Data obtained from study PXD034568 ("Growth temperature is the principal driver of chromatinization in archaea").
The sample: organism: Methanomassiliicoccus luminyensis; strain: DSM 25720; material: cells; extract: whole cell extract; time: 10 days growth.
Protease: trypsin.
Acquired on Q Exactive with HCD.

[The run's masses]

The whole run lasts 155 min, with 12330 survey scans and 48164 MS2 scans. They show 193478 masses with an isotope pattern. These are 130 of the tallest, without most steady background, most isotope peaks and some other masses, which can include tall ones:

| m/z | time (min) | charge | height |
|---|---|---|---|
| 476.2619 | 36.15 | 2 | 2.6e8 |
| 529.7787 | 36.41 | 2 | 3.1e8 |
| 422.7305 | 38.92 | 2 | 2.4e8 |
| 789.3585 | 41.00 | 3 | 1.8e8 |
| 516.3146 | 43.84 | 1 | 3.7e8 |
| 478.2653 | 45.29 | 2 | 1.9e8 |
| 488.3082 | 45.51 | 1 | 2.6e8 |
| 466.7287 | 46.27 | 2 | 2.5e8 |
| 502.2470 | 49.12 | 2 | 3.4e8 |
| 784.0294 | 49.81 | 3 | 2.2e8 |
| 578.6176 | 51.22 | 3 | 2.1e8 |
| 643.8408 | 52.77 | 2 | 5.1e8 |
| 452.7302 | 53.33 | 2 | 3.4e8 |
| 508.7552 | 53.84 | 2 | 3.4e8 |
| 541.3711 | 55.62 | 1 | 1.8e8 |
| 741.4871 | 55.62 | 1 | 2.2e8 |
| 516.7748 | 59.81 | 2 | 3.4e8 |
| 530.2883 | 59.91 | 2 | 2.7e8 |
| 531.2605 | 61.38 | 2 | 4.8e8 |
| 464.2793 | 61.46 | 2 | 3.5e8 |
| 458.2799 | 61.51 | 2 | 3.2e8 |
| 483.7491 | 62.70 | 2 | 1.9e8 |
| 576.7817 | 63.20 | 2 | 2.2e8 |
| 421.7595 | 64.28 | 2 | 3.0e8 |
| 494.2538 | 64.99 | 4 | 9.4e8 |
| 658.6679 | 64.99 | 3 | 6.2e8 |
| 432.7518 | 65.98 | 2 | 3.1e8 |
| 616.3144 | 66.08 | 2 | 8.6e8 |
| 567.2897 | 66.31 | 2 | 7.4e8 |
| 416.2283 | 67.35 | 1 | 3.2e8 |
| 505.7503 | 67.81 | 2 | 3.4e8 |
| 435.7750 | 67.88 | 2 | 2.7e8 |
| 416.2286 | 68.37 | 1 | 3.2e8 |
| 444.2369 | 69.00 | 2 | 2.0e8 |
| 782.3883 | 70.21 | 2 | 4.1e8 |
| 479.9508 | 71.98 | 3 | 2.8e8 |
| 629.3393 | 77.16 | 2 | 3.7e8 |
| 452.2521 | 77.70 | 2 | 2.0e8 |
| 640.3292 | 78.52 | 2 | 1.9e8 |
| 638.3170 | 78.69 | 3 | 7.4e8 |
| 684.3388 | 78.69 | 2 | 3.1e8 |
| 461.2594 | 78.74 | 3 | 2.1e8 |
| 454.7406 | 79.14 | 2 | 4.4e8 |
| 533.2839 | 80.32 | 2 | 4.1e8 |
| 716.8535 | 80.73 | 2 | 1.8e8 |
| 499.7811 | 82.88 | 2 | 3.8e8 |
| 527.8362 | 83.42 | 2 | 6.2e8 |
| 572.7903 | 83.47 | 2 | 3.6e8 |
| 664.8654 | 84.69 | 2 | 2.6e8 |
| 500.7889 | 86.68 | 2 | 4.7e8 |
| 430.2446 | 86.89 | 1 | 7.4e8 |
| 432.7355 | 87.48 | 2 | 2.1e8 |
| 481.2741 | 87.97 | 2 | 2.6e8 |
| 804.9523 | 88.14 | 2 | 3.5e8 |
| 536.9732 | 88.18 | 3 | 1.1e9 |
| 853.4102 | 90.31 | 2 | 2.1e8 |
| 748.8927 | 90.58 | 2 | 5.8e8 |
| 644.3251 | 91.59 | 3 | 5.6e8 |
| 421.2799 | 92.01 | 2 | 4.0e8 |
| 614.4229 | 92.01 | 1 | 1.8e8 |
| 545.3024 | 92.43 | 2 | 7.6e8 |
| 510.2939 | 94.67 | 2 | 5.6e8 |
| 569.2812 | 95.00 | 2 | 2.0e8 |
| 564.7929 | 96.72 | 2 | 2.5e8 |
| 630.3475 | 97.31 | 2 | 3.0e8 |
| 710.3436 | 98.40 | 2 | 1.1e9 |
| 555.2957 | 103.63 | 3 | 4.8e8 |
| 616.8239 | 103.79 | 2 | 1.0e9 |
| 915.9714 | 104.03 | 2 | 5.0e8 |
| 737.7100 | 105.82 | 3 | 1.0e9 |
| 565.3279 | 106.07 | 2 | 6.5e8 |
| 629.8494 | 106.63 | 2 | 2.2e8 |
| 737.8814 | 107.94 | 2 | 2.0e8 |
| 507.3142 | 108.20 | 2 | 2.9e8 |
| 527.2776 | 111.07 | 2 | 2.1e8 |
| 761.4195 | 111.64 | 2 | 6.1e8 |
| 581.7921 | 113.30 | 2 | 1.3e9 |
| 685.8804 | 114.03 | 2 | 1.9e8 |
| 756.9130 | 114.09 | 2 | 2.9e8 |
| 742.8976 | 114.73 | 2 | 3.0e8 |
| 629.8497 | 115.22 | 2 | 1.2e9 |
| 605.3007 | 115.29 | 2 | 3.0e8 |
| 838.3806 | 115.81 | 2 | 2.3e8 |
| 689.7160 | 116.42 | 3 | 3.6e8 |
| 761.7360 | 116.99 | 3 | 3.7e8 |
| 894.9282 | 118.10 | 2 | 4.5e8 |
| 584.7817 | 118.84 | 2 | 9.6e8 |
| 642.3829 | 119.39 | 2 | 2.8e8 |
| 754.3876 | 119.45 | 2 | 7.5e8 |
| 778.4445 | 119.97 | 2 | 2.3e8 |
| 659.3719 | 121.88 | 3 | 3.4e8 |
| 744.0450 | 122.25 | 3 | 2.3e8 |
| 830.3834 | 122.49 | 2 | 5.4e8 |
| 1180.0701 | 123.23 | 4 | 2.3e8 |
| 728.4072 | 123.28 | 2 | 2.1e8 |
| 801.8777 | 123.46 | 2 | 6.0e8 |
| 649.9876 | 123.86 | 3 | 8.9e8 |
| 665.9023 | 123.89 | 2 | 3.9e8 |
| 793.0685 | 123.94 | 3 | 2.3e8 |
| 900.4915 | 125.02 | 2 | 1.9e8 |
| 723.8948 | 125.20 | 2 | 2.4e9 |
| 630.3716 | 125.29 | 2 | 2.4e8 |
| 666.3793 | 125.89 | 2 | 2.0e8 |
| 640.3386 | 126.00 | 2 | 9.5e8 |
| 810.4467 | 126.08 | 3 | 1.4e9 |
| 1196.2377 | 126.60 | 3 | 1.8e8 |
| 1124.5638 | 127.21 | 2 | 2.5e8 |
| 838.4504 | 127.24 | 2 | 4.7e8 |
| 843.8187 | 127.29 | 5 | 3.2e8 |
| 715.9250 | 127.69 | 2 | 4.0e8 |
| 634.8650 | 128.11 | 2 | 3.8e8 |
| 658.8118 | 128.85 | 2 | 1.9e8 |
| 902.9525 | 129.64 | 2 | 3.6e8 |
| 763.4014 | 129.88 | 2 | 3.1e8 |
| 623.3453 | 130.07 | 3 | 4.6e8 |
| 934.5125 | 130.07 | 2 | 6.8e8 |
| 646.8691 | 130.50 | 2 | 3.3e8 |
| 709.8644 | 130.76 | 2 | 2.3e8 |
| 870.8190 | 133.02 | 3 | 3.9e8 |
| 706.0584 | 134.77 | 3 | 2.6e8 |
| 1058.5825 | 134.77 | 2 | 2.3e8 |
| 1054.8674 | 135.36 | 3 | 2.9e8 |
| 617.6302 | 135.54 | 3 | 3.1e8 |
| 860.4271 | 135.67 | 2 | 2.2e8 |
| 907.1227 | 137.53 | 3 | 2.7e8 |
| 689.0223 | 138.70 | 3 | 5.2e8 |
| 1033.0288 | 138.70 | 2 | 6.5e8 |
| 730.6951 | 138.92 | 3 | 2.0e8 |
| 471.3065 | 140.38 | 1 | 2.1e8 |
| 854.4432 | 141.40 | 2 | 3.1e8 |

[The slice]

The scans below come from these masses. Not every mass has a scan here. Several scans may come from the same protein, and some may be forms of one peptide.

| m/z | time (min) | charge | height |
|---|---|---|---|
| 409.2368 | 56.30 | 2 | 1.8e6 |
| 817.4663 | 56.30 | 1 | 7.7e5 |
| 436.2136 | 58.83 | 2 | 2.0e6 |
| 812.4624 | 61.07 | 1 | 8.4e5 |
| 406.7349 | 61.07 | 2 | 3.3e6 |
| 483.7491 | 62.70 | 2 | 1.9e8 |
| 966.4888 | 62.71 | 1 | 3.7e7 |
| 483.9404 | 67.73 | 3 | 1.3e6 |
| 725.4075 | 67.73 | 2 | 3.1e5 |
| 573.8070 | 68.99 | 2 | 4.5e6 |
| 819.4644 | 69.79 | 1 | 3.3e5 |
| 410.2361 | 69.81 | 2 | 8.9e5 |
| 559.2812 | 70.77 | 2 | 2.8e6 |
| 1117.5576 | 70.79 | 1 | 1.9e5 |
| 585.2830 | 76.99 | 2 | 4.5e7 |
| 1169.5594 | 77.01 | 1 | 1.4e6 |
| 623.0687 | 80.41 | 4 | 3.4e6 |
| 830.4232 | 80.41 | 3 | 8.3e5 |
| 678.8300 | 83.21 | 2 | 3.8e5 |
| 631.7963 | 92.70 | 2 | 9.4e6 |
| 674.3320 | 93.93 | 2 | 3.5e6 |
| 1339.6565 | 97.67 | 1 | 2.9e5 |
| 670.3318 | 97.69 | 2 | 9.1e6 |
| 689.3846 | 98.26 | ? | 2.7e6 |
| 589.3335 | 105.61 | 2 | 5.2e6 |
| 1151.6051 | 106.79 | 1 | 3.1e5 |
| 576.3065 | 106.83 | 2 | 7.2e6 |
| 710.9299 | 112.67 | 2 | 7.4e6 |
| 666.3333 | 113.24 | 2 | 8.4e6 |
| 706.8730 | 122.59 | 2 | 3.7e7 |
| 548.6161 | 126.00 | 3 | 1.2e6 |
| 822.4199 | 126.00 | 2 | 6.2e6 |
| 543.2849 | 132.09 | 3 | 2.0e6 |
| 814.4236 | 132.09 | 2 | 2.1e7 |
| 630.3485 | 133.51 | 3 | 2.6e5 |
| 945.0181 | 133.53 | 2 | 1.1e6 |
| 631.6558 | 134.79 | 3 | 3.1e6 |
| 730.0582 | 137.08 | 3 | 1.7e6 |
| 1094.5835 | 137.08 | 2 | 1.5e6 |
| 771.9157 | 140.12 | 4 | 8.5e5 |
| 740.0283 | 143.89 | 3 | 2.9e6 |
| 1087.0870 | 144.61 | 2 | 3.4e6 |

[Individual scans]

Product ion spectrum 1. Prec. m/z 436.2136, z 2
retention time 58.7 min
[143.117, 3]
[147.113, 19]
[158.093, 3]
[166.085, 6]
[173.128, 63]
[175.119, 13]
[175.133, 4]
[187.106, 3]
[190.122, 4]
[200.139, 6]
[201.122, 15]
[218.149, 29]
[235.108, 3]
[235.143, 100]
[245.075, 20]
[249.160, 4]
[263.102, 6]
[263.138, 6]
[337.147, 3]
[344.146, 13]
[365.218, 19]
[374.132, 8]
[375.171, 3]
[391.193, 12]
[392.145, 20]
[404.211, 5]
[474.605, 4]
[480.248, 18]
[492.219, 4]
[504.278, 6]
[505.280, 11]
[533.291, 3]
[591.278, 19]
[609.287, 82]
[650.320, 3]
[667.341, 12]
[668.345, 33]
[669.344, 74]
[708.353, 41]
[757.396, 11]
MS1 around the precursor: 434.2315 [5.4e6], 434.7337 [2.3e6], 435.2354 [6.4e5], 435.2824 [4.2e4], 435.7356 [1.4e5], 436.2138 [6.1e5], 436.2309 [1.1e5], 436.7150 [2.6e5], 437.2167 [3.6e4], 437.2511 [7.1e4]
Proposed peptide: YVEDFAK (prob. 0.99)
From: Ribulose-phosphate 3-epimerase (rpe, M9SG71, Methanomethylophilus alvi)
Annotated peaks:
a2	235.14
y5	609.29
y6	708.35
y2	218.15
internal ED	245.08
internal EDF	392.15
y3	365.22
y5-18	591.28
y1	147.11
y4	480.25
y2-17	201.12
internal VED	344.15
internal EDF-18	374.13
y2-18	200.14
internal DF	263.10
b2	263.14
internal DF-28	235.11

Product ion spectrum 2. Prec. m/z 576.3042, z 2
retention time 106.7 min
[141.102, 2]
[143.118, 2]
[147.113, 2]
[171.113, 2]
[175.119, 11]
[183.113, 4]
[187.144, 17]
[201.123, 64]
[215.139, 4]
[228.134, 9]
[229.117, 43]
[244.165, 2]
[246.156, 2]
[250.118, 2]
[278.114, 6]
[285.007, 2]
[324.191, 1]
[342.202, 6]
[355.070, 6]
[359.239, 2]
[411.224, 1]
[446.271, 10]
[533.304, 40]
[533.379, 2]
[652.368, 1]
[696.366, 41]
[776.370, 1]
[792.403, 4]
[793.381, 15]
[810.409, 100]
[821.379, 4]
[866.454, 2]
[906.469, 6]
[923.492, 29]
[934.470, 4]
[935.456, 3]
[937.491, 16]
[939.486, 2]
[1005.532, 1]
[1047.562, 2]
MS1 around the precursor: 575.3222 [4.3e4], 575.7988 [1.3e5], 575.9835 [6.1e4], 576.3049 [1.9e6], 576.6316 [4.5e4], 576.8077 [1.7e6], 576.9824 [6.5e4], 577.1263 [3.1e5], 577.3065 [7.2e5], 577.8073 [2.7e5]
Proposed peptide: DLINYSSLAR (prob. 0.99)
From: Hypothetical archaeal protein, aspartokinase domain protein (MMINT_07700, U5Q2A5, Methanomassiliicoccus intestinalis)
Annotated peaks:
y7	810.41
a2	201.12
b2	229.12
y6	696.37
y5	533.30
y8	923.49
y1	175.12
y4	446.27
internal IN	228.13
b3	342.20
internal NY	278.11
y7-18	792.40
y2	246.16
internal NY-28	250.12
y3	359.24
b3-18	324.19

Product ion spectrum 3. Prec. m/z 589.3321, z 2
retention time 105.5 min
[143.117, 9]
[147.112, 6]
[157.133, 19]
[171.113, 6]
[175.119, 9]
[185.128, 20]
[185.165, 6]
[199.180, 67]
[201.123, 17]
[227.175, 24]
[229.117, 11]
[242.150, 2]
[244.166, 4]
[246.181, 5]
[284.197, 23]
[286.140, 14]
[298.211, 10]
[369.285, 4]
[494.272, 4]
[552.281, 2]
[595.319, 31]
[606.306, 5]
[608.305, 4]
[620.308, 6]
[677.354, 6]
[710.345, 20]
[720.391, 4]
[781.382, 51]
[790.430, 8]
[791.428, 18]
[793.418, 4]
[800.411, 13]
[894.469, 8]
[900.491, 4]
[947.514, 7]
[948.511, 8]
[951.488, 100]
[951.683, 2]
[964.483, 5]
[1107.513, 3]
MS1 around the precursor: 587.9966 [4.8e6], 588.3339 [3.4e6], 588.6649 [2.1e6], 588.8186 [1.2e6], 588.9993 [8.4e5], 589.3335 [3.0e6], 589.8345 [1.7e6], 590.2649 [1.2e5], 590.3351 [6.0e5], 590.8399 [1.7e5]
Proposed peptide: LIGIADTTFAR (prob. 0.50); IIGIADTTFAR (prob. 0.50)
These differ only by I and L, which have the same mass.
From: Riboflavin synthase (MMINT_07920, R9T956, Methanomassiliicoccus intestinalis)
Annotated peaks for the leading candidate:
y9	951.49
a2	199.18
y7	781.38
y5	595.32
b2	227.18
b3	284.20
internal IA	185.13
y6	710.35
internal IA-28	157.13
internal IG-28	143.12
y1	175.12
y8	894.47
internal IG	171.11
y4	494.27
internal GIA	242.15

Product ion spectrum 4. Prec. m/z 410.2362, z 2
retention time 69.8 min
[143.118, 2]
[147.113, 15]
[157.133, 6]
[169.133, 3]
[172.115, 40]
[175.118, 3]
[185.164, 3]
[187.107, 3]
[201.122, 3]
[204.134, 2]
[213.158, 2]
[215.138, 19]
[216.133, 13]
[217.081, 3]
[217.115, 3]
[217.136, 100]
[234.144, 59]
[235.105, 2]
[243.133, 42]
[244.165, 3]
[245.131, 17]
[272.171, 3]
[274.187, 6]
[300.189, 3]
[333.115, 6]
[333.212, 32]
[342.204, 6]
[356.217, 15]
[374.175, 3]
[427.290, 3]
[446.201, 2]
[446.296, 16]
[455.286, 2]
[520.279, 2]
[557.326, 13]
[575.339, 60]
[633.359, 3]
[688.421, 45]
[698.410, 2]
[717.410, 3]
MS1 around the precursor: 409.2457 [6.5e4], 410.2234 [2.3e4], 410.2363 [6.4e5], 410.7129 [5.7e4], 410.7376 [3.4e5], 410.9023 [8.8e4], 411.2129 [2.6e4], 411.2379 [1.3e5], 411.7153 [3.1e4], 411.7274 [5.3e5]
Proposed peptide: MLEIVSK (prob. 0.99)
From: Bifunctional phosphomannomutase/phosphoglucomutase (MMINT_16490, R9TB60, Methanomassiliicoccus intestinalis)
Annotated peaks:
a2	217.14
y5	575.34
y2	234.14
y6	688.42
internal LE	243.13
y3	333.21
y4-17(2+)	215.14
b2	245.13
y4	446.30
internal LEI	356.22
y1	147.11
y5-18	557.33
y2-18	216.13
internal EIV	342.20
internal IV-28	185.16
b3	374.18
internal VS	187.11
internal IVS	300.19
y2-17	217.12
internal IV	213.16
internal LEIV	455.29

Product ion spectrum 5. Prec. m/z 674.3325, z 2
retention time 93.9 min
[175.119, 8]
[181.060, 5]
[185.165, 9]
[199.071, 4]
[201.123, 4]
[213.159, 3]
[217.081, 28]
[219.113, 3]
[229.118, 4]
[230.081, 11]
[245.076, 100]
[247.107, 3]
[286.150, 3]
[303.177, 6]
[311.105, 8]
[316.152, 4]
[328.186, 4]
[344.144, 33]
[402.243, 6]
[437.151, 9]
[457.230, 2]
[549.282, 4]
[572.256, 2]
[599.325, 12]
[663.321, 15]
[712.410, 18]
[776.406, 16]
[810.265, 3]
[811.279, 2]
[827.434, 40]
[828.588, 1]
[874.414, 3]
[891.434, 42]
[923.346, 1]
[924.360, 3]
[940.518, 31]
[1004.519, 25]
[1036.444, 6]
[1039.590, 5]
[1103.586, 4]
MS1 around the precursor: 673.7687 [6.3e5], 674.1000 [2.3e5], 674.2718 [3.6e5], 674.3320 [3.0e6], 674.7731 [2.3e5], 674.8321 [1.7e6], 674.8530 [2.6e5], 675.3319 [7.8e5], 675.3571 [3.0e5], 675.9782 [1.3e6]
Proposed peptide: DEVLDLNM[+15.9949]VQR (prob. 0.35); DEVLDINM[+15.9949]VQR (prob. 0.30); DEVIDLNM[+15.9949]VQR (prob. 0.30)
These differ only by I and L, which have the same mass.
From: Small ribosomal subunit protein uS5 (rps5p, R9T5J5, Methanomassiliicoccus intestinalis)
Annotated peaks for the leading candidate:
b2	245.08
y7	891.43
y7-64	827.43
b3	344.14
y8-64	940.52
a2	217.08
y8	1004.52
y6-64	712.41
y6	776.41
y5	663.32
y5-64	599.33
internal VL-28	185.17
y1	175.12
y3	402.24
y2	303.18
y9-64	1039.59
internal VLD	328.19
y4	549.28
y9	1103.59
internal EV	229.12
internal EV-28	201.12
a3	316.15
internal VL	213.16
y7-17	874.41
y2-17	286.15
b5	572.26
b4	457.23

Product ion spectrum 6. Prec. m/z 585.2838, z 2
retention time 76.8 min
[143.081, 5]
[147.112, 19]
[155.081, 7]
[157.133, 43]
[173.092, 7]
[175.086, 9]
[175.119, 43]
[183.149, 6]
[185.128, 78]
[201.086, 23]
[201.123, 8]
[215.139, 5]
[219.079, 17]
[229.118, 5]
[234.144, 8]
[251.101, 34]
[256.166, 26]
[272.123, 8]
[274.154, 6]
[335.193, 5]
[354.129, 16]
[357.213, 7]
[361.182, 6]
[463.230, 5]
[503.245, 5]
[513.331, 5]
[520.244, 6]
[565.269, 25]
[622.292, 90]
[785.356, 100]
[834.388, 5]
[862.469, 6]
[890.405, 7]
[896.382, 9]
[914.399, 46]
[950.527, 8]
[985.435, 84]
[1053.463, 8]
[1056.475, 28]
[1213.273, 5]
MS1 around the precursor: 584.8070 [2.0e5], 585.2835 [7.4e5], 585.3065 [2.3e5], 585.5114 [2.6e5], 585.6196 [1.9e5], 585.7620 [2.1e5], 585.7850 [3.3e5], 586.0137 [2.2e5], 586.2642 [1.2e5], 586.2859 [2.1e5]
Proposed peptide: LAAEYGGFADR (prob. 0.99)
From: Small ribosomal subunit protein eS19 (rps19e, R9T652, Methanomassiliicoccus intestinalis)
Annotated peaks:
y7	785.36
y6	622.29
y9	985.44
b2	185.13
y8	914.40
y1	175.12
a2	157.13
y10	1056.48
b3	256.17
y5	565.27
internal AE	201.09
y8-18	896.38
internal AAE	272.12
internal AE-28	173.09
y3	361.18
internal AA	143.08

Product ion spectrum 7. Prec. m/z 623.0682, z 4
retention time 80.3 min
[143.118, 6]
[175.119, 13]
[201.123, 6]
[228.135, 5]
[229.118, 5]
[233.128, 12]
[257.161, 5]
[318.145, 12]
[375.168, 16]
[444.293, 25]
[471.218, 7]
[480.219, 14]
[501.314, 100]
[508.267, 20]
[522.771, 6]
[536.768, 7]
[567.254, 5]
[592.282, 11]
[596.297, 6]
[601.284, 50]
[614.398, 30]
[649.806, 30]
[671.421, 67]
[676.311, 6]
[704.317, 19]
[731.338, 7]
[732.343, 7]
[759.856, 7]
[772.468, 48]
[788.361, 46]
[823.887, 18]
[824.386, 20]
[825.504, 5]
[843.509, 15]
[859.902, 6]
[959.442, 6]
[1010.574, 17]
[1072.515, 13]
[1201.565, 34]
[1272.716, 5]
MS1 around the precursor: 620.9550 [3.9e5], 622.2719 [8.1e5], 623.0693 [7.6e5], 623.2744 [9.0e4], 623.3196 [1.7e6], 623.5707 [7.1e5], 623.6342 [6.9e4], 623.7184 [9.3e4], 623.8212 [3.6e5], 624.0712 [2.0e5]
Proposed peptide: VESHNHPSAIEPYGGAATGIGGIVR (prob. 0.99)
From: Phosphoribosylformylglycinamidine synthase subunit PurL (purL, M9SH71, Methanomethylophilus alvi)
Annotated peaks:
y5	501.31
y7	671.42
b11(2+)	601.28
y8	772.47
b15(2+)	788.36
b11	1201.57
y6	614.40
b12(2+)	649.81
y4	444.29
b16(2+) iso1	824.39
b6	704.32
b16(2+)	823.89
y12-18	1010.57
internal PYGG	375.17
y9	843.51
b9(2+)	480.22
y1	175.12
b10	1072.52
internal PYG	318.15
b11-18(2+)	592.28
b10(2+)	536.77
b9-18(2+)	471.22
b13(2+)	731.34
b14(2+)	759.86
a2	201.12
b9	959.44
b5	567.25
internal GIG	228.14
y2-17	257.16
y9-18	825.50
b2	229.12

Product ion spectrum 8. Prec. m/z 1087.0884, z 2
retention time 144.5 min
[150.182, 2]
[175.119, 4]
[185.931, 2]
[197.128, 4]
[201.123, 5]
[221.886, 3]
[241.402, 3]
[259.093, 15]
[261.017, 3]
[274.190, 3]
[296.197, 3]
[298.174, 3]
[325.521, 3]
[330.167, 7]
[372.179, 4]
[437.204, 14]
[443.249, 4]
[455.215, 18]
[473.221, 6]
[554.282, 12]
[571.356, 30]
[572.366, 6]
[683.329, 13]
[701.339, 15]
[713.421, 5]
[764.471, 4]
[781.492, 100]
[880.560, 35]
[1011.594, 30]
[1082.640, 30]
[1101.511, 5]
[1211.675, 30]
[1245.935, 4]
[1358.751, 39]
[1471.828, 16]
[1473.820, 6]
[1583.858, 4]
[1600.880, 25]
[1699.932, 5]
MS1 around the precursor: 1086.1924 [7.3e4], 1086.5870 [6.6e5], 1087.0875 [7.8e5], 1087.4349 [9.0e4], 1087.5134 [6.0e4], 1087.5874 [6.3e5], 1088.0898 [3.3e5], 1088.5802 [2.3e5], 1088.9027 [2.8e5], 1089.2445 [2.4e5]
Proposed peptide: EEITVELFEAMVPIPVTVR at M+1 (prob. 0.99)
From: Transcription elongation factor Spt5 (spt5, R9TC42, Methanomassiliicoccus intestinalis)
Annotated peaks:
y7	781.49
y12	1358.75
y8	880.56
y10	1082.64
y5	571.36
y9	1011.59
y11	1211.68
y14	1600.88
b4-18	455.22
y13	1471.83
b2	259.09
b6	701.34
b6-18	683.33
b5-18	554.28
internal TVE	330.17
b4	473.22
y15	1699.93
internal TV	201.12
y14-17	1583.86
y7-17	764.47
internal VP	197.13
b3	372.18
internal EITV	443.25
y1	175.12
internal PVT	298.17
y2	274.19

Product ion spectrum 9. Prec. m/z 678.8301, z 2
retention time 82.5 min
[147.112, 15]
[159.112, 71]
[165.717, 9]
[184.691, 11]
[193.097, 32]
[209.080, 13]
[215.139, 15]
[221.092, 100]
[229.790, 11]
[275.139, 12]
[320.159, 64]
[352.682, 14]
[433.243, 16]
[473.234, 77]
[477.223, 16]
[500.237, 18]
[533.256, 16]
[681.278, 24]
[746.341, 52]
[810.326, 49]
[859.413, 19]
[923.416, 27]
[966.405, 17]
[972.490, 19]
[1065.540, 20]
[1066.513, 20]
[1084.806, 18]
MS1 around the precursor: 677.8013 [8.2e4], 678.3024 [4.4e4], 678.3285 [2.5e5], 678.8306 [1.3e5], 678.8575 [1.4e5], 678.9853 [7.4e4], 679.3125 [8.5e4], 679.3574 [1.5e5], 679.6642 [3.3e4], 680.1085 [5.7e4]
Proposed peptide: GYVLIEGM[+15.9949]NTDK at M+1 (prob. 0.99)
From: Transcription elongation factor Spt5 (spt5, R9TC42, Methanomassiliicoccus intestinalis)
Annotated peaks:
b2	221.09
b3	320.16
y7	810.33
a2	193.10
y8	923.42
y6	681.28
y9-64	972.49
y8-64	859.41
y4	477.22
b4	433.24
y1	147.11

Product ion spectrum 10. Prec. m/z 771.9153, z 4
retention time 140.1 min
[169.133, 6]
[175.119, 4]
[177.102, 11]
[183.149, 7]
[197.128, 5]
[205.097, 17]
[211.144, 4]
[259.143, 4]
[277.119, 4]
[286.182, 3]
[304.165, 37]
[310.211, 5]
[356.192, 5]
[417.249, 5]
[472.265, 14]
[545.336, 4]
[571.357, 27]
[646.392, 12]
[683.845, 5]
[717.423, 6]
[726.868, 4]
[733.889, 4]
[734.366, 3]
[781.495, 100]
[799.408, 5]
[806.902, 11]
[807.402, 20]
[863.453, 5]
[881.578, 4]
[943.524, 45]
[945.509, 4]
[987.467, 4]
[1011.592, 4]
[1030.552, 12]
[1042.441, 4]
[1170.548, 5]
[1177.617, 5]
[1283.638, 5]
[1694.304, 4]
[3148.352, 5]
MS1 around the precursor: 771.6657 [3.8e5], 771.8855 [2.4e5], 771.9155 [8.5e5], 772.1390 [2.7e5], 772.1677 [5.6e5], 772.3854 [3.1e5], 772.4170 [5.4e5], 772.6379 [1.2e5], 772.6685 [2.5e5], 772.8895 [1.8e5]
Proposed peptide: VQQIDEAKEEITVELFEAMVPIPVTVR at M+1 (prob. 0.90)
From: Transcription elongation factor Spt5 (spt5, R9TC42, Methanomassiliicoccus intestinalis)
Annotated peaks:
y7	781.50
y5	571.36
b14(2+) iso1	807.40
b14(2+)	806.90
internal PI-28	183.15
internal VP-28	169.13
b15(2+)	863.45
internal VP	197.13
b12-18(2+)	683.85
b11	1283.64
internal VPI	310.21
b10	1170.55
b3	356.19
y21-17(2+)	1177.62
y9	1011.59
internal FE	277.12
y1	175.12
internal PI	211.14
y5(2+)	286.18

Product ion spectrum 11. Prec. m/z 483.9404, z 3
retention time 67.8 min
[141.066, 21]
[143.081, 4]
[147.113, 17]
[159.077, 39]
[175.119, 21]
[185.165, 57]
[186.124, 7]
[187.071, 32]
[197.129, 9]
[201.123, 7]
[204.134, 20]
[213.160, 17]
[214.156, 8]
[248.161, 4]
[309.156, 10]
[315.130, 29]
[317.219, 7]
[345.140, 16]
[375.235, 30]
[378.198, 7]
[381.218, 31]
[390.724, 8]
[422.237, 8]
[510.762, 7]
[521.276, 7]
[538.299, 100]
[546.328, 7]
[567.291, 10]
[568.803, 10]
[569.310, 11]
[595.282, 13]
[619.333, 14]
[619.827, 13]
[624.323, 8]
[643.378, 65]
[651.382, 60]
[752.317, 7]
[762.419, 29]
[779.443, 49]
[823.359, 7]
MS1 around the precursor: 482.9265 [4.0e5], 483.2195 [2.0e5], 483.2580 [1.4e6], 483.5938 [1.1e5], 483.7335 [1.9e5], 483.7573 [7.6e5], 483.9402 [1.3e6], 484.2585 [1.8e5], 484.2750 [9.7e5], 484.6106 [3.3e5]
Proposed peptide: VLTGADIHPGATIGK (prob. 0.99)
From: serine O-acetyltransferase (MMINT_08710, R9T9B7, Methanomassiliicoccus intestinalis)
Annotated peaks:
y7	643.38
a2	185.17
y8-18	762.42
y2	204.13
b2	213.16
y1	147.11
internal TGAD	345.14
y13(2+)	619.33
y12(2+) iso1	569.31
y12(2+)	568.80
b12(2+)	567.29
y8(2+)	390.72
y2-18	186.12
y3	317.22
y6	546.33
y4-17(2+)	201.12

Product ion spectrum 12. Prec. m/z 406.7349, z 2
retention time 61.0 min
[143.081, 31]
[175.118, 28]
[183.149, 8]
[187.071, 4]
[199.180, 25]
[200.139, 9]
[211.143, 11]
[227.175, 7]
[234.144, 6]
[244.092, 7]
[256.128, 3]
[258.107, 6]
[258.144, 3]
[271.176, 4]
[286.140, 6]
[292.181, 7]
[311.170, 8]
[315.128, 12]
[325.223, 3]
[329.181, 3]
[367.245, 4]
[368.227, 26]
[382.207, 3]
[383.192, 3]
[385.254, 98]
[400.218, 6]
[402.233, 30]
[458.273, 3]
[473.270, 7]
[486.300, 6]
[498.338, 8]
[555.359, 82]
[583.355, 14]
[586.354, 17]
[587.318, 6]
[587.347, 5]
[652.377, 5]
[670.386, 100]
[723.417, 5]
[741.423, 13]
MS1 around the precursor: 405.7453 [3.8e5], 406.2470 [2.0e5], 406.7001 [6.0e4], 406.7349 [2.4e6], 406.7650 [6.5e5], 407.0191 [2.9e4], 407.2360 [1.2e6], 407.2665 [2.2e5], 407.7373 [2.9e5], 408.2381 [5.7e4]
Proposed peptide: QEGIPIR (prob. 0.90)
From: Aminotransferase class IV family protein (JK351_11285, A0A8T5C335, Haloferax volcanii)
Annotated peaks:
y3	385.25
y5	555.36
y1	175.12
y3-17	368.23
b3	315.13
internal IP	211.14
internal IP-28	183.15
y4	498.34
b2	258.11
internal EG	187.07
y2-17	271.18
y3-18	367.25

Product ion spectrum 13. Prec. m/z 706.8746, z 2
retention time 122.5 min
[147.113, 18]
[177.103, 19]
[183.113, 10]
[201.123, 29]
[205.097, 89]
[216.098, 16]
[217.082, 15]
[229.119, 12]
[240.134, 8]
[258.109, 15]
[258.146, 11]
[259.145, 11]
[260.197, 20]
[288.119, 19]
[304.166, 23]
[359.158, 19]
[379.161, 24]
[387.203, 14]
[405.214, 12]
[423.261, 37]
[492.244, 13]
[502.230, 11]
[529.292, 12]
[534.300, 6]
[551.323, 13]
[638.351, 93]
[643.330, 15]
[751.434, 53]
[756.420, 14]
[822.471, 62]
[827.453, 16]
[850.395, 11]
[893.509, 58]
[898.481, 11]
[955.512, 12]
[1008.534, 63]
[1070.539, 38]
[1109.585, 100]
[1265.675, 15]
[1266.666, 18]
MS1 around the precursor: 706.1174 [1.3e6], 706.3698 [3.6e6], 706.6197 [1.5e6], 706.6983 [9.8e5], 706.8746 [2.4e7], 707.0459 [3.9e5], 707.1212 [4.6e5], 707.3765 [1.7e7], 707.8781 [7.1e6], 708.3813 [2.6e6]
Proposed peptide: no confident match

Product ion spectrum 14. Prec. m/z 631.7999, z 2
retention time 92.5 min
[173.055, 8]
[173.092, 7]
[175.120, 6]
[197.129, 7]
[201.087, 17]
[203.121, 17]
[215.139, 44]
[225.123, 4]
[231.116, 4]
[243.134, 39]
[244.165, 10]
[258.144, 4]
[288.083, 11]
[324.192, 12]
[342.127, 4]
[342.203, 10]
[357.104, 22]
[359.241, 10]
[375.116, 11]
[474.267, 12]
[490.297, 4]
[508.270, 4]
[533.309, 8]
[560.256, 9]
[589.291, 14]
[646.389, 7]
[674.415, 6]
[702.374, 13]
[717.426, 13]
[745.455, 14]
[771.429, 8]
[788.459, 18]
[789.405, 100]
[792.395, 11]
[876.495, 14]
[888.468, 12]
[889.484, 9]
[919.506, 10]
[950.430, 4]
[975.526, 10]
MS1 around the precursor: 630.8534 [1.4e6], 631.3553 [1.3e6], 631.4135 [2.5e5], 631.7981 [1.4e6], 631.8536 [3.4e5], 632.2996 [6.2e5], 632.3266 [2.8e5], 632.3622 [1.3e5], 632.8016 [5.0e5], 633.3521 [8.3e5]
Proposed peptide: DGDSVSIDDAIR (prob. 0.90)
From: Putative transcriptional regulator with CopG/Arc/MetJ DNA-binding domain and metal-binding domain (MMINT_19000, U5Q222, Methanomassiliicoccus intestinalis)
Annotated peaks:
y7	789.41
b4-18	357.10
y5	589.29
y6	702.37
y4	474.27
y8	888.47
b4	375.12
b3	288.08
y9	975.53
y3	359.24
b2	173.06
y1	175.12

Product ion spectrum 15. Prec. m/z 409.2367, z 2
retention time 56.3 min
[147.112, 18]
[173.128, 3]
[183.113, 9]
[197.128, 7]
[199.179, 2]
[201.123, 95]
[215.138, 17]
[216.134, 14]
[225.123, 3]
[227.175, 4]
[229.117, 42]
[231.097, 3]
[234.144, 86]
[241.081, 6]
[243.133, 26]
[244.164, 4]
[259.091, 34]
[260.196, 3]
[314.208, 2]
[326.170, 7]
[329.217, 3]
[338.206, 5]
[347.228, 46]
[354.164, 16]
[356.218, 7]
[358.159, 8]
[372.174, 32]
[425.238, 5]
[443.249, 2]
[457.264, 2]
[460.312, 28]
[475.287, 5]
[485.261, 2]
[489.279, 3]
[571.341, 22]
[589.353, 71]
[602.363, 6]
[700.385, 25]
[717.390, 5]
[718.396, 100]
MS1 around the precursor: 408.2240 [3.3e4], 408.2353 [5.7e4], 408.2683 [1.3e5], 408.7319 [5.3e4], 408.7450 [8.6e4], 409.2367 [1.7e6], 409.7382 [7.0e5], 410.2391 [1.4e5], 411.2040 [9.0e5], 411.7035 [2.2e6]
Proposed peptide: VEEIISK (prob. 0.99)
From: DUF302 domain-containing protein (CSP5_0071, A0A1N5S400, Cuniculiplasma divulgatum)
Annotated peaks:
y6	718.40
a2	201.12
y2	234.14
y5	589.35
y3	347.23
b2	229.12
internal EE	259.09
internal EEI	372.17
y4	460.31
internal EI	243.13
y6-18	700.39
y5-18	571.34
y1	147.11
internal EI-28	215.14
internal EEI-18	354.16
y2-18	216.13
b3	358.16
internal EII	356.22
internal EE-18	241.08
internal EII-18	338.21
internal II	227.18
internal EE-28	231.10
internal EI-18	225.12
y3-18	329.22
internal EIIS	443.25
internal II-28	199.18
internal EEII	485.26
internal IIS	314.21

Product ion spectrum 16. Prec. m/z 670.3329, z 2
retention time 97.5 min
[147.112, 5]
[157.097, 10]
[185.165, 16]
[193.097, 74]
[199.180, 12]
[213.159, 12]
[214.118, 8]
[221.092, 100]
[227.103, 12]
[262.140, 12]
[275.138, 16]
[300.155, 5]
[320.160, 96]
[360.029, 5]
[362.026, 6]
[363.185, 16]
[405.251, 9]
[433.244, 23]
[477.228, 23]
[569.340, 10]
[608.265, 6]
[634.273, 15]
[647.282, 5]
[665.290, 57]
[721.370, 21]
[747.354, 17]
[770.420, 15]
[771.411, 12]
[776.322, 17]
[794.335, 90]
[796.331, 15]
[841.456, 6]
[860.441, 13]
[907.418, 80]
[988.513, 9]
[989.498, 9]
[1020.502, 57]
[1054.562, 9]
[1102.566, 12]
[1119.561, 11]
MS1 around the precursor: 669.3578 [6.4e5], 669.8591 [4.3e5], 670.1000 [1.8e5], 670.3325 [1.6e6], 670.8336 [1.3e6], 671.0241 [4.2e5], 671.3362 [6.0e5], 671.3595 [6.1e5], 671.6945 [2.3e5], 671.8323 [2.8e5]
Proposed peptide: GYVLIEGMNTDK (prob. 0.99)
From: Transcription elongation factor Spt5 (spt5, R9TC42, Methanomassiliicoccus intestinalis)
Annotated peaks:
b2	221.09
b3	320.16
y7	794.34
y8	907.42
a2	193.10
y6	665.29
y9	1020.50
b4	433.24
y4	477.23
y7-18	776.32
y3	363.19
internal VL-28	185.17
y2	262.14
internal VL	213.16
y10	1119.56
a4	405.25
y5	608.27
y6-18	647.28
internal IEG	300.16
y1	147.11

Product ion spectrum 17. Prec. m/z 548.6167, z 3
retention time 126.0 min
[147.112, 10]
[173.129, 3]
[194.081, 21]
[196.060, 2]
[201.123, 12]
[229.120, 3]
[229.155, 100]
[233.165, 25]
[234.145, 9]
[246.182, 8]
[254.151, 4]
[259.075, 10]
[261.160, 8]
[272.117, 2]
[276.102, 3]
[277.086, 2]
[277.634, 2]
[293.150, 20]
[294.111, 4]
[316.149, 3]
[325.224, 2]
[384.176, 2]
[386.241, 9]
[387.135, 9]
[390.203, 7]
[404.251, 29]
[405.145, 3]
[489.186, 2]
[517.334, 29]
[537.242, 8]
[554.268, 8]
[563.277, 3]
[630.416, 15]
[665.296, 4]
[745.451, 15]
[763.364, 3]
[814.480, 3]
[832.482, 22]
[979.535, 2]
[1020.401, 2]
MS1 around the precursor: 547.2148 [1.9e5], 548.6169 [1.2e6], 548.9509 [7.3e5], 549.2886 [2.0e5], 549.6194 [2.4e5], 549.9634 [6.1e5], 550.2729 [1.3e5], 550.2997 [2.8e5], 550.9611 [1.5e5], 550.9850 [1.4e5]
Proposed peptide: FIEM[+15.9949]QFSDILGTVK (prob. 0.99)
From: Glutamine synthetase, type I (MMINT_03850, R9T811, Methanomassiliicoccus intestinalis)
Annotated peaks:
y2-17	229.16
y4	404.25
y5	517.33
a2	233.17
y8	832.48
y7	745.45
y6	630.42
internal TV	201.12
y1	147.11
internal EM[+15.9949]-18	259.08
y4-18	386.24
internal EM[+15.9949]Q-18	387.14
b4	537.24
b2	261.16
y2	246.18
b3	390.20
b5	665.30
internal EM[+15.9949]Q	405.15
internal SDI	316.15
y8-18	814.48
internal TV-28	173.13
internal M[+15.9949]Q	276.10
internal DI	229.12
y9	979.54
internal EM[+15.9949]	277.09

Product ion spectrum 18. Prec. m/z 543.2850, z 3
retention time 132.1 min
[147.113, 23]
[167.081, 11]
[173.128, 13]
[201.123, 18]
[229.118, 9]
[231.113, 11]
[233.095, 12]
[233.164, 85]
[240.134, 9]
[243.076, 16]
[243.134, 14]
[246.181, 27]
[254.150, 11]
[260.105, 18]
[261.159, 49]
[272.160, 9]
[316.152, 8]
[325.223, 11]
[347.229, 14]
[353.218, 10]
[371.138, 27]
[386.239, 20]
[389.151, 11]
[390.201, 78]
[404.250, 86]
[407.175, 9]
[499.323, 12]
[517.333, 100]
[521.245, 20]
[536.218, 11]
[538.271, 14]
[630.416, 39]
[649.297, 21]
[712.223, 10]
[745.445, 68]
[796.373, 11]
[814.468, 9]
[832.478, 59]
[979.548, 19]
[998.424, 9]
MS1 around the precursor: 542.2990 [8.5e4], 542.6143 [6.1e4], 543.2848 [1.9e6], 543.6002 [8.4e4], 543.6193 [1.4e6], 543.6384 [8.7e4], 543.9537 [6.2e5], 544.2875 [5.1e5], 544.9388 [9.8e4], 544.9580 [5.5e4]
Compared with scan 17, this peptide measures about 16.00 Da lighter. Recurring here: scan 17's y1, y2, y4, y5, y6, y7, y8 and y9. Moved by the same mass: scan 17's b4 to 521.25, b5 to 649.30.
Proposed peptide: FIEMQFSDILGTVK (prob. 0.99)
From: Glutamine synthetase, type I (MMINT_03850, R9T811, Methanomassiliicoccus intestinalis)
Annotated peaks:
y5	517.33
y4	404.25
a2	233.16
b3	390.20
y7	745.45
y8	832.48
b2	261.16
y6	630.42
internal EMQ-18	371.14
y2	246.18
y1	147.11
b5	649.30
b4	521.25
y4-18	386.24
y9	979.55
internal TV	201.12
internal MQ	260.11
internal IE	243.13
y3	347.23
internal TV-28	173.13
y5-18	499.32
internal EMQF	536.22
b6	796.37
internal LGT-18	254.15
internal EMQ	389.15
y8-18	814.47
b8	998.42
internal DI	229.12
internal LGT	272.16
internal MQF	407.18
internal SDI	316.15

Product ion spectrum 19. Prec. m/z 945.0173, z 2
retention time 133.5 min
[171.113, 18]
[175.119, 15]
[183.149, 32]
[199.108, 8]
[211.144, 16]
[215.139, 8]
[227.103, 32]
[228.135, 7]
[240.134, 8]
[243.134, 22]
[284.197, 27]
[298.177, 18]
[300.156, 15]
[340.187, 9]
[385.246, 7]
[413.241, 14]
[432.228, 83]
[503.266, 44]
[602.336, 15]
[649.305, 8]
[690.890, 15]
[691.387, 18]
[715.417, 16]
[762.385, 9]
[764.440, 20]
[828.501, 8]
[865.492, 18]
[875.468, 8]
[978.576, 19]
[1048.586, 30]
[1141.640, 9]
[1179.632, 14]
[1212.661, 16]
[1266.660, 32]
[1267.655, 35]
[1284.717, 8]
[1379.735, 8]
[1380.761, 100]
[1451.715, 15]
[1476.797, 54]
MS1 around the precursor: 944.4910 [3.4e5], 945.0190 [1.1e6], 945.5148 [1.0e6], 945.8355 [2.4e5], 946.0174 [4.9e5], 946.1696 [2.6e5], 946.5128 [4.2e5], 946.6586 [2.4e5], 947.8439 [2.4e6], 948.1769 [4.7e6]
Proposed peptide: LGLEPLSMGYIIVAPGMK (prob. 0.99)
From: Geranylgeranylglyceryl phosphate synthase (MMINT_05980, R9T4W1, Methanomassiliicoccus intestinalis)
Annotated peaks:
y4	432.23
y14	1476.80
y5	503.27
y12 iso1	1267.66
internal PL-28	183.15
internal EP	227.10
y12	1266.66
y10	1048.59
b3	284.20
internal LE	243.13
b2	171.11
internal PLS	298.18
y7	715.42
internal PL	211.14
y6	602.34
internal GLE	300.16
b4	413.24
y11	1179.63
internal LEP	340.19
internal LE-28	215.14
y8	828.50
internal PLSMGY	649.31
internal EP-28	199.11
y13	1379.74
a4	385.25

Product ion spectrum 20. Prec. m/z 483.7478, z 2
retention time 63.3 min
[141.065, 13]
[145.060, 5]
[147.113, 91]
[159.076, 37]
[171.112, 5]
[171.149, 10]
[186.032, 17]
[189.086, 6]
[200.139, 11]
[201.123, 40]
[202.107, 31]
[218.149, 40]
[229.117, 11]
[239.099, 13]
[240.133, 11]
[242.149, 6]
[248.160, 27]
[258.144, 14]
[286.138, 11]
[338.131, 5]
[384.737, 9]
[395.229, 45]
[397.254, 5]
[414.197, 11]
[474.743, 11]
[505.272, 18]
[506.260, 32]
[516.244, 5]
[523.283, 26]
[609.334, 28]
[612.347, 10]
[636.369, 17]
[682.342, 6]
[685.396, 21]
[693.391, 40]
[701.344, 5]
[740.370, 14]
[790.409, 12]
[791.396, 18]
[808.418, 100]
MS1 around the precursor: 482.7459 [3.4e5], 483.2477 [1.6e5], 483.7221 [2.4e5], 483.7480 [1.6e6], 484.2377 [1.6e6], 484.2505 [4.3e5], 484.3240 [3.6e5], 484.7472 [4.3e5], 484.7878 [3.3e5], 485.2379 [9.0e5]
Proposed peptide: GTDGIQFTK (prob. 0.99)
From: Uncharacterized protein (MMINT_02650, R9T465, Methanomassiliicoccus intestinalis)
Annotated peaks:
y7	808.42
y1	147.11
y3	395.23
y6	693.39
b2	159.08
y4-17	506.26
y2	248.16
y4	523.28
y4-18	505.27
y7-17	791.40
y5	636.37
b2-18	141.07
y7-18	790.41
internal DGI	286.14
internal DGIQ	414.20
p-18(2+)	474.74
internal IQ	242.15
internal GI	171.11

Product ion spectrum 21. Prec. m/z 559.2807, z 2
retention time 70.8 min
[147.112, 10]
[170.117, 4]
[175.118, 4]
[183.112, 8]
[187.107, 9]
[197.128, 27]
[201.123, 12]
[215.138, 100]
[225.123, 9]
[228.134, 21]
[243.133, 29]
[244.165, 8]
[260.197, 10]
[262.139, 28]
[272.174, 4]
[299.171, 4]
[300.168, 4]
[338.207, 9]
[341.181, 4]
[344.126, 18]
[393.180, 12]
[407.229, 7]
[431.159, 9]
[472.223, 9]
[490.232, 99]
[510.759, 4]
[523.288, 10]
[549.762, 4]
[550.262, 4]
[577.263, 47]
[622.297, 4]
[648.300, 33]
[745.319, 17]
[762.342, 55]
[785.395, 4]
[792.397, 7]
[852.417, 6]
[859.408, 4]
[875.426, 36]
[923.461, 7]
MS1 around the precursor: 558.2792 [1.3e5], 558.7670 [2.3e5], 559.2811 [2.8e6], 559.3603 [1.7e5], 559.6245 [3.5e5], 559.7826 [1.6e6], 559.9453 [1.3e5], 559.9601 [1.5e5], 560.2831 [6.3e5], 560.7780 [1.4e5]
Proposed peptide: EILNASPMDK (prob. 0.99)
From: Uncharacterized protein (MMINT_08310, R9TA07, Methanomassiliicoccus intestinalis)
Annotated peaks:
a2	215.14
y4	490.23
y7	762.34
y5	577.26
y8	875.43
y6	648.30
b2	243.13
y2	262.14
internal LN	228.13
internal PMD	344.13
y7-17	745.32
y3	393.18
y1	147.11
b5-18	523.29
b2-18	225.12
b3-18	338.21
y4-18	472.22
internal SPMD	431.16
internal LNA	299.17

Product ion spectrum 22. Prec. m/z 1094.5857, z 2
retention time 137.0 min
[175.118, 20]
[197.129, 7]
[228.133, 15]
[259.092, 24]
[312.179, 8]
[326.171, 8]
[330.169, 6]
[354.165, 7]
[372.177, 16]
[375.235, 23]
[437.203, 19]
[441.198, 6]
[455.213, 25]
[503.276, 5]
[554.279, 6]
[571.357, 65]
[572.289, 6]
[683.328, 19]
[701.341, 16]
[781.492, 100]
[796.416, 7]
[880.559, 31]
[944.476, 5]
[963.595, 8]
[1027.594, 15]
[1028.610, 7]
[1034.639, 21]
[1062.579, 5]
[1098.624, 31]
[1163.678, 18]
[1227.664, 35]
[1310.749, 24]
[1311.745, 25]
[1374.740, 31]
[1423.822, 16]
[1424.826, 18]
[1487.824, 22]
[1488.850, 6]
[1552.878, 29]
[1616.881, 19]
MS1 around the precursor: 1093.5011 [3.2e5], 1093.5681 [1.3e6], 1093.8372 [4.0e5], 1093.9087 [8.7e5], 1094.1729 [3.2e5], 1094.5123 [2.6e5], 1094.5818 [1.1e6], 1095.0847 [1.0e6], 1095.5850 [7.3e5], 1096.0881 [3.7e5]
Proposed peptide: EEITVELFEAM[+15.9949]VPIPVTVR (prob. 0.99)
From: Transcription elongation factor Spt5 (spt5, R9TC42, Methanomassiliicoccus intestinalis)
Annotated peaks:
y7	781.49
y5	571.36
y11	1227.66
y8	880.56
y10	1098.62
y12	1374.74
y14-64	1552.88
y12-64 iso1	1311.75
b4-18	455.21
b2	259.09
y12-64	1310.75
y3	375.24
y13	1487.82
y10-64	1034.64
y1	175.12
b6-18	683.33
y14	1616.88
y13-64 iso1	1424.83
y11-64	1163.68
b3	372.18
b6	701.34
y13-64	1423.82
y9	1027.59
y9-64	963.60
b3-18	354.17
internal VP	197.13
b7-18	796.42
b5-18	554.28
b5	572.29
p-64(2+)	1062.58

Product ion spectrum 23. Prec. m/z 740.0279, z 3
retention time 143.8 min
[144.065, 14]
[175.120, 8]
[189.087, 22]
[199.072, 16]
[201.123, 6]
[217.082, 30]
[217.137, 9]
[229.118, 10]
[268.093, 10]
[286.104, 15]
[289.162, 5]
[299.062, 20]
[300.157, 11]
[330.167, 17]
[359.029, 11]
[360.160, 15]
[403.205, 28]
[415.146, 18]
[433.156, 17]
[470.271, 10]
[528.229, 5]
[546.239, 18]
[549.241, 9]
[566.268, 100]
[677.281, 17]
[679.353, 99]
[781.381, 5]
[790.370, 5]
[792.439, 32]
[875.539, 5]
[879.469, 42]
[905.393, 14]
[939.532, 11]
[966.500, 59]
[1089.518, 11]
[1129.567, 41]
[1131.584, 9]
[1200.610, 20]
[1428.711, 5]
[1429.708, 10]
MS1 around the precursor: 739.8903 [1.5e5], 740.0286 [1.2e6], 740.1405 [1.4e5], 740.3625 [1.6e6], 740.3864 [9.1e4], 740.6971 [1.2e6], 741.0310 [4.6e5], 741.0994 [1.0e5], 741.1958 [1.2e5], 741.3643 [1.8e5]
Proposed peptide: no reliable match

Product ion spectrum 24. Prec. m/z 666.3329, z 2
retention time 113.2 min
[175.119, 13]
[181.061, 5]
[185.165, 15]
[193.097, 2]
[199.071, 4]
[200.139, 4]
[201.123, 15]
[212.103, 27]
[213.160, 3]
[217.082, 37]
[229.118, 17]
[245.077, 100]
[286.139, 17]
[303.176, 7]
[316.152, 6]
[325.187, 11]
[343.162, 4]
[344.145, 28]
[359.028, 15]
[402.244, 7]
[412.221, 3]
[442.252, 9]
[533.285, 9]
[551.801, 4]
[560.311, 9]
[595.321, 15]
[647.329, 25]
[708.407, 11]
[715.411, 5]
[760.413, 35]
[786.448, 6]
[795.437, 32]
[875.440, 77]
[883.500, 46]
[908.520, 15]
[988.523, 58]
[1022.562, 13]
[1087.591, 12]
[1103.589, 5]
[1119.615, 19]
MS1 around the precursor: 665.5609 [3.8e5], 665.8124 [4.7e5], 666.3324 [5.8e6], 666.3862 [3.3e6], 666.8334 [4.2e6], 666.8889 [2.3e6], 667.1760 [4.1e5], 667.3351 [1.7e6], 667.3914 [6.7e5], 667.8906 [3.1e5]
Proposed peptide: DEVLDLNMVQR (prob. 0.35); DEVLDINMVQR (prob. 0.30); DEVIDLNMVQR (prob. 0.30)
These differ only by I and L, which have the same mass.
From: Small ribosomal subunit protein uS5 (rps5p, R9T5J5, Methanomassiliicoccus intestinalis)
Annotated peaks for the leading candidate:
b2	245.08
y7	875.44
y8	988.52
a2	217.08
y6	760.41
b3	344.15
y5	647.33
internal EV	229.12
internal EV-28	201.12
internal VL-28	185.17
y1	175.12
y9	1087.59
y4	533.29
y3	402.24
y2	303.18
a3	316.15
internal DLN	343.16
internal VL	213.16

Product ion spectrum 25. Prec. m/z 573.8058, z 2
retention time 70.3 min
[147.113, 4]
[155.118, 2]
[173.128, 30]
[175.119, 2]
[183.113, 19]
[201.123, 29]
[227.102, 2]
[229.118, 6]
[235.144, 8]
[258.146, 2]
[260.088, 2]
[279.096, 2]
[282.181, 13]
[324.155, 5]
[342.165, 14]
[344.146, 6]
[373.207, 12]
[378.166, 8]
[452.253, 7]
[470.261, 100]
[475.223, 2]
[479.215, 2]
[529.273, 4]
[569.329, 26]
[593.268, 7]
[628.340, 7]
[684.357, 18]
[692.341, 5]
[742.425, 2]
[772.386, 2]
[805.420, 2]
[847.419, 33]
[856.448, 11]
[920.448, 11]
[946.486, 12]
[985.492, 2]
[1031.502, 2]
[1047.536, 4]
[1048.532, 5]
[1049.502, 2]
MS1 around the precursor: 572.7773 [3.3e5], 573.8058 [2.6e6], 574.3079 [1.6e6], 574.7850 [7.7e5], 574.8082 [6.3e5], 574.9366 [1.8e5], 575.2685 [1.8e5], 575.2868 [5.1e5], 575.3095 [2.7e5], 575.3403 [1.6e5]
Proposed peptide: VTVYDVPPEK (prob. 0.99)
From: Small ribosomal subunit protein eS19 (rps19e, R9T652, Methanomassiliicoccus intestinalis)
Annotated peaks:
y4	470.26
y7	847.42
a2	173.13
b2	201.12
y5	569.33
b2-18	183.11
y6	684.36
b3-18	282.18
y8	946.49
y3	373.21
internal VYD	378.17
y4-18	452.25
y9 iso1	1048.53
internal PPE	324.16
y9	1047.54
y1	147.11
internal PE	227.10
y2-18	258.15
internal TVYD	479.22
internal YD	279.10

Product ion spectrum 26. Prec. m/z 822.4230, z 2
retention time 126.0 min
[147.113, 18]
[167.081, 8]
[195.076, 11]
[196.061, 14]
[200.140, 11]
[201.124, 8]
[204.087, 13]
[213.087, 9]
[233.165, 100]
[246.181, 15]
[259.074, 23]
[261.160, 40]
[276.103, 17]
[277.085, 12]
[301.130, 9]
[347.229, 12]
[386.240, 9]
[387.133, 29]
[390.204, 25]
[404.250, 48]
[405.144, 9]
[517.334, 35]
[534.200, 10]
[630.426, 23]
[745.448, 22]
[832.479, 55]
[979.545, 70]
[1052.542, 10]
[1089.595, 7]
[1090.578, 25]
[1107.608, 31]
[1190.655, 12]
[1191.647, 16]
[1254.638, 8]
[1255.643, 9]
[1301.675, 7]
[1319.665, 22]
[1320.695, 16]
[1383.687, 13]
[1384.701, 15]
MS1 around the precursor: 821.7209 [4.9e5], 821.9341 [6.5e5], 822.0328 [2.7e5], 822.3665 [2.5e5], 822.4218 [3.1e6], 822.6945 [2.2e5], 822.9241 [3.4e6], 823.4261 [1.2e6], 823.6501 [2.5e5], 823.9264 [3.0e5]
Same neutral mass as scan 17, in a different charge state and at about the same time. The peaks in common include that scan's y1, y2, y4, y5, y6, y7, y8 and y9.
Proposed peptide: FIEM[+15.9949]QFSDILGTVK (prob. 0.99)
From: Glutamine synthetase, type I (MMINT_03850, R9T811, Methanomassiliicoccus intestinalis)
Annotated peaks:
a2	233.17
y9	979.55
y8	832.48
y4	404.25
b2	261.16
y5	517.33
y10	1107.61
internal EM[+15.9949]Q-18	387.13
b3	390.20
y10-17	1090.58
y6	630.43
internal EM[+15.9949]-18	259.07
y7	745.45
y1	147.11
internal M[+15.9949]Q	276.10
y2	246.18
y12 iso1	1384.70
y12	1383.69
y3	347.23
internal EM[+15.9949]	277.09
y4-18	386.24
y11 iso1	1255.64
internal EM[+15.9949]Q	405.14
internal TV	201.12
y11	1254.64
y10-18	1089.60

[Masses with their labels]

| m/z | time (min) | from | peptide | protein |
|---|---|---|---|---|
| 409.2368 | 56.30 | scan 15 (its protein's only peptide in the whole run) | VEEIISK | DUF302 domain-containing protein (A0A1N5S400) (rests on one peptide) |
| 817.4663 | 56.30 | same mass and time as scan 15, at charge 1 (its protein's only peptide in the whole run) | VEEIISK | DUF302 domain-containing protein (A0A1N5S400) (rests on one peptide) |
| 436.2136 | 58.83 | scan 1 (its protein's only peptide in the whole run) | YVEDFAK | rpe (rests on one peptide) |
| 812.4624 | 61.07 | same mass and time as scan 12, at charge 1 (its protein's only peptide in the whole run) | QEGIPIR | Aminotransferase class IV family protein (A0A8T5C335) (rests on one peptide) |
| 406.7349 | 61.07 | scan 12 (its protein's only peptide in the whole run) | QEGIPIR | Aminotransferase class IV family protein (A0A8T5C335) (rests on one peptide) |
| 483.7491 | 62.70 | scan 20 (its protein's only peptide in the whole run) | GTDGIQFTK | Uncharacterized protein (R9T465) (rests on one peptide) |
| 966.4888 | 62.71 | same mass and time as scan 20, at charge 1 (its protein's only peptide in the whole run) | GTDGIQFTK | Uncharacterized protein (R9T465) (rests on one peptide) |
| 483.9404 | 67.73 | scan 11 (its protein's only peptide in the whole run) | VLTGADIHPGATIGK | serine O-acetyltransferase (R9T9B7) (rests on one peptide) |
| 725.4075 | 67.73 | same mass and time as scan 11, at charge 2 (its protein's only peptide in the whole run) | VLTGADIHPGATIGK | serine O-acetyltransferase (R9T9B7) (rests on one peptide) |
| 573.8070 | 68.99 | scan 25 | VTVYDVPPEK | rps19e |
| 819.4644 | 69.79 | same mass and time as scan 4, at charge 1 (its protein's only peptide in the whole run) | MLEIVSK | Bifunctional phosphomannomutase/phosphoglucomutase (R9TB60) (rests on one peptide) |
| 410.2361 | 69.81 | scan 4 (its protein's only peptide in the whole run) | MLEIVSK | Bifunctional phosphomannomutase/phosphoglucomutase (R9TB60) (rests on one peptide) |
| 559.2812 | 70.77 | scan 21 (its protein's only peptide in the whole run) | EILNASPMDK | Uncharacterized protein (R9TA07) (rests on one peptide) |
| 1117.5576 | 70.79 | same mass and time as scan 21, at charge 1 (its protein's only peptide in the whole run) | EILNASPMDK | Uncharacterized protein (R9TA07) (rests on one peptide) |
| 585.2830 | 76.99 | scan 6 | LAAEYGGFADR | rps19e |
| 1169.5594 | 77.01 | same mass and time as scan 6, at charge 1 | LAAEYGGFADR | rps19e |
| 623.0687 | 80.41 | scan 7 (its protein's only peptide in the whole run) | VESHNHPSAIEPYGGAATGIGGIVR | purL (rests on one peptide) |
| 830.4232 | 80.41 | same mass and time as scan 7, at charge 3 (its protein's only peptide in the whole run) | VESHNHPSAIEPYGGAATGIGGIVR | purL (rests on one peptide) |
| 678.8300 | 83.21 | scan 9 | GYVLIEGM[+15.9949]NTDK at M+1 | spt5 |
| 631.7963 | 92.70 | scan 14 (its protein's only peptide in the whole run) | DGDSVSIDDAIR | Putative transcriptional regulator with CopG/Arc/MetJ DNA-binding domain and metal-binding domain (U5Q222) (rests on one peptide) |
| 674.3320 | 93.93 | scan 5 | DEVLDLNM[+15.9949]VQR (I or L uncertain) | rps5p |
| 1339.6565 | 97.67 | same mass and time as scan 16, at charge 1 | GYVLIEGMNTDK | spt5 |
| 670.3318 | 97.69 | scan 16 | GYVLIEGMNTDK | spt5 |
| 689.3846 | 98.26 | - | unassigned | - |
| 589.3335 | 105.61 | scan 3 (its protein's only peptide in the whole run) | LIGIADTTFAR (I or L uncertain) | Riboflavin synthase (R9T956) (rests on one peptide) |
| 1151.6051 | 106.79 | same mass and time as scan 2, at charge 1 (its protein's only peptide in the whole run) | DLINYSSLAR | Hypothetical archaeal protein, aspartokinase domain protein (U5Q2A5) (rests on one peptide) |
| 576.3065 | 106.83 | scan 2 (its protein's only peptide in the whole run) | DLINYSSLAR | Hypothetical archaeal protein, aspartokinase domain protein (U5Q2A5) (rests on one peptide) |
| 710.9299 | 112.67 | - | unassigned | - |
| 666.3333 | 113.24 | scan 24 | DEVLDLNMVQR (I or L uncertain) | rps5p |
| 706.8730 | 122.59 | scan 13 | unassigned | - |
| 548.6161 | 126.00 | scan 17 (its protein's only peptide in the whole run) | FIEM[+15.9949]QFSDILGTVK | Glutamine synthetase, type I (R9T811) (rests on one peptide) |
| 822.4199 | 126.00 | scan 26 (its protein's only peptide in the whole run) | FIEM[+15.9949]QFSDILGTVK | Glutamine synthetase, type I (R9T811) (rests on one peptide) |
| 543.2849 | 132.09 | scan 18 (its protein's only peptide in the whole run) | FIEMQFSDILGTVK | Glutamine synthetase, type I (R9T811) (rests on one peptide) |
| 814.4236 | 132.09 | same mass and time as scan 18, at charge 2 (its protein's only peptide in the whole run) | FIEMQFSDILGTVK | Glutamine synthetase, type I (R9T811) (rests on one peptide) |
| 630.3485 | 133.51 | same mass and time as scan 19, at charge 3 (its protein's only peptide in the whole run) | LGLEPLSMGYIIVAPGMK | Geranylgeranylglyceryl phosphate synthase (R9T4W1) (rests on one peptide) |
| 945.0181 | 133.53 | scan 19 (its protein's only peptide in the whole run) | LGLEPLSMGYIIVAPGMK | Geranylgeranylglyceryl phosphate synthase (R9T4W1) (rests on one peptide) |
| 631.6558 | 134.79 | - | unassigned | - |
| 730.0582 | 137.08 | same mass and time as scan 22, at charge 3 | EEITVELFEAM[+15.9949]VPIPVTVR | spt5 |
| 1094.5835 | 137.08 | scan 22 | EEITVELFEAM[+15.9949]VPIPVTVR | spt5 |
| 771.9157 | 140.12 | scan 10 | VQQIDEAKEEITVELFEAMVPIPVTVR at M+1 | spt5 |
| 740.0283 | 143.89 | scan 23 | unassigned | - |
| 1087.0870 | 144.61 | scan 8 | EEITVELFEAMVPIPVTVR at M+1 | spt5 |

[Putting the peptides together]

- Scans 6 and 25: 2 peptides of Small ribosomal subunit protein eS19 (rps19e, R9T652, Methanomassiliicoccus intestinalis). These scans cover residues 2-11 and 73-83 of its 142 residues.
- Scans 8, 9, 10, 16 and 22: 3 peptides of Transcription elongation factor Spt5 (spt5, R9TC42, Methanomassiliicoccus intestinalis). These scans cover residues 186-197 and 254-280 of its 291 residues.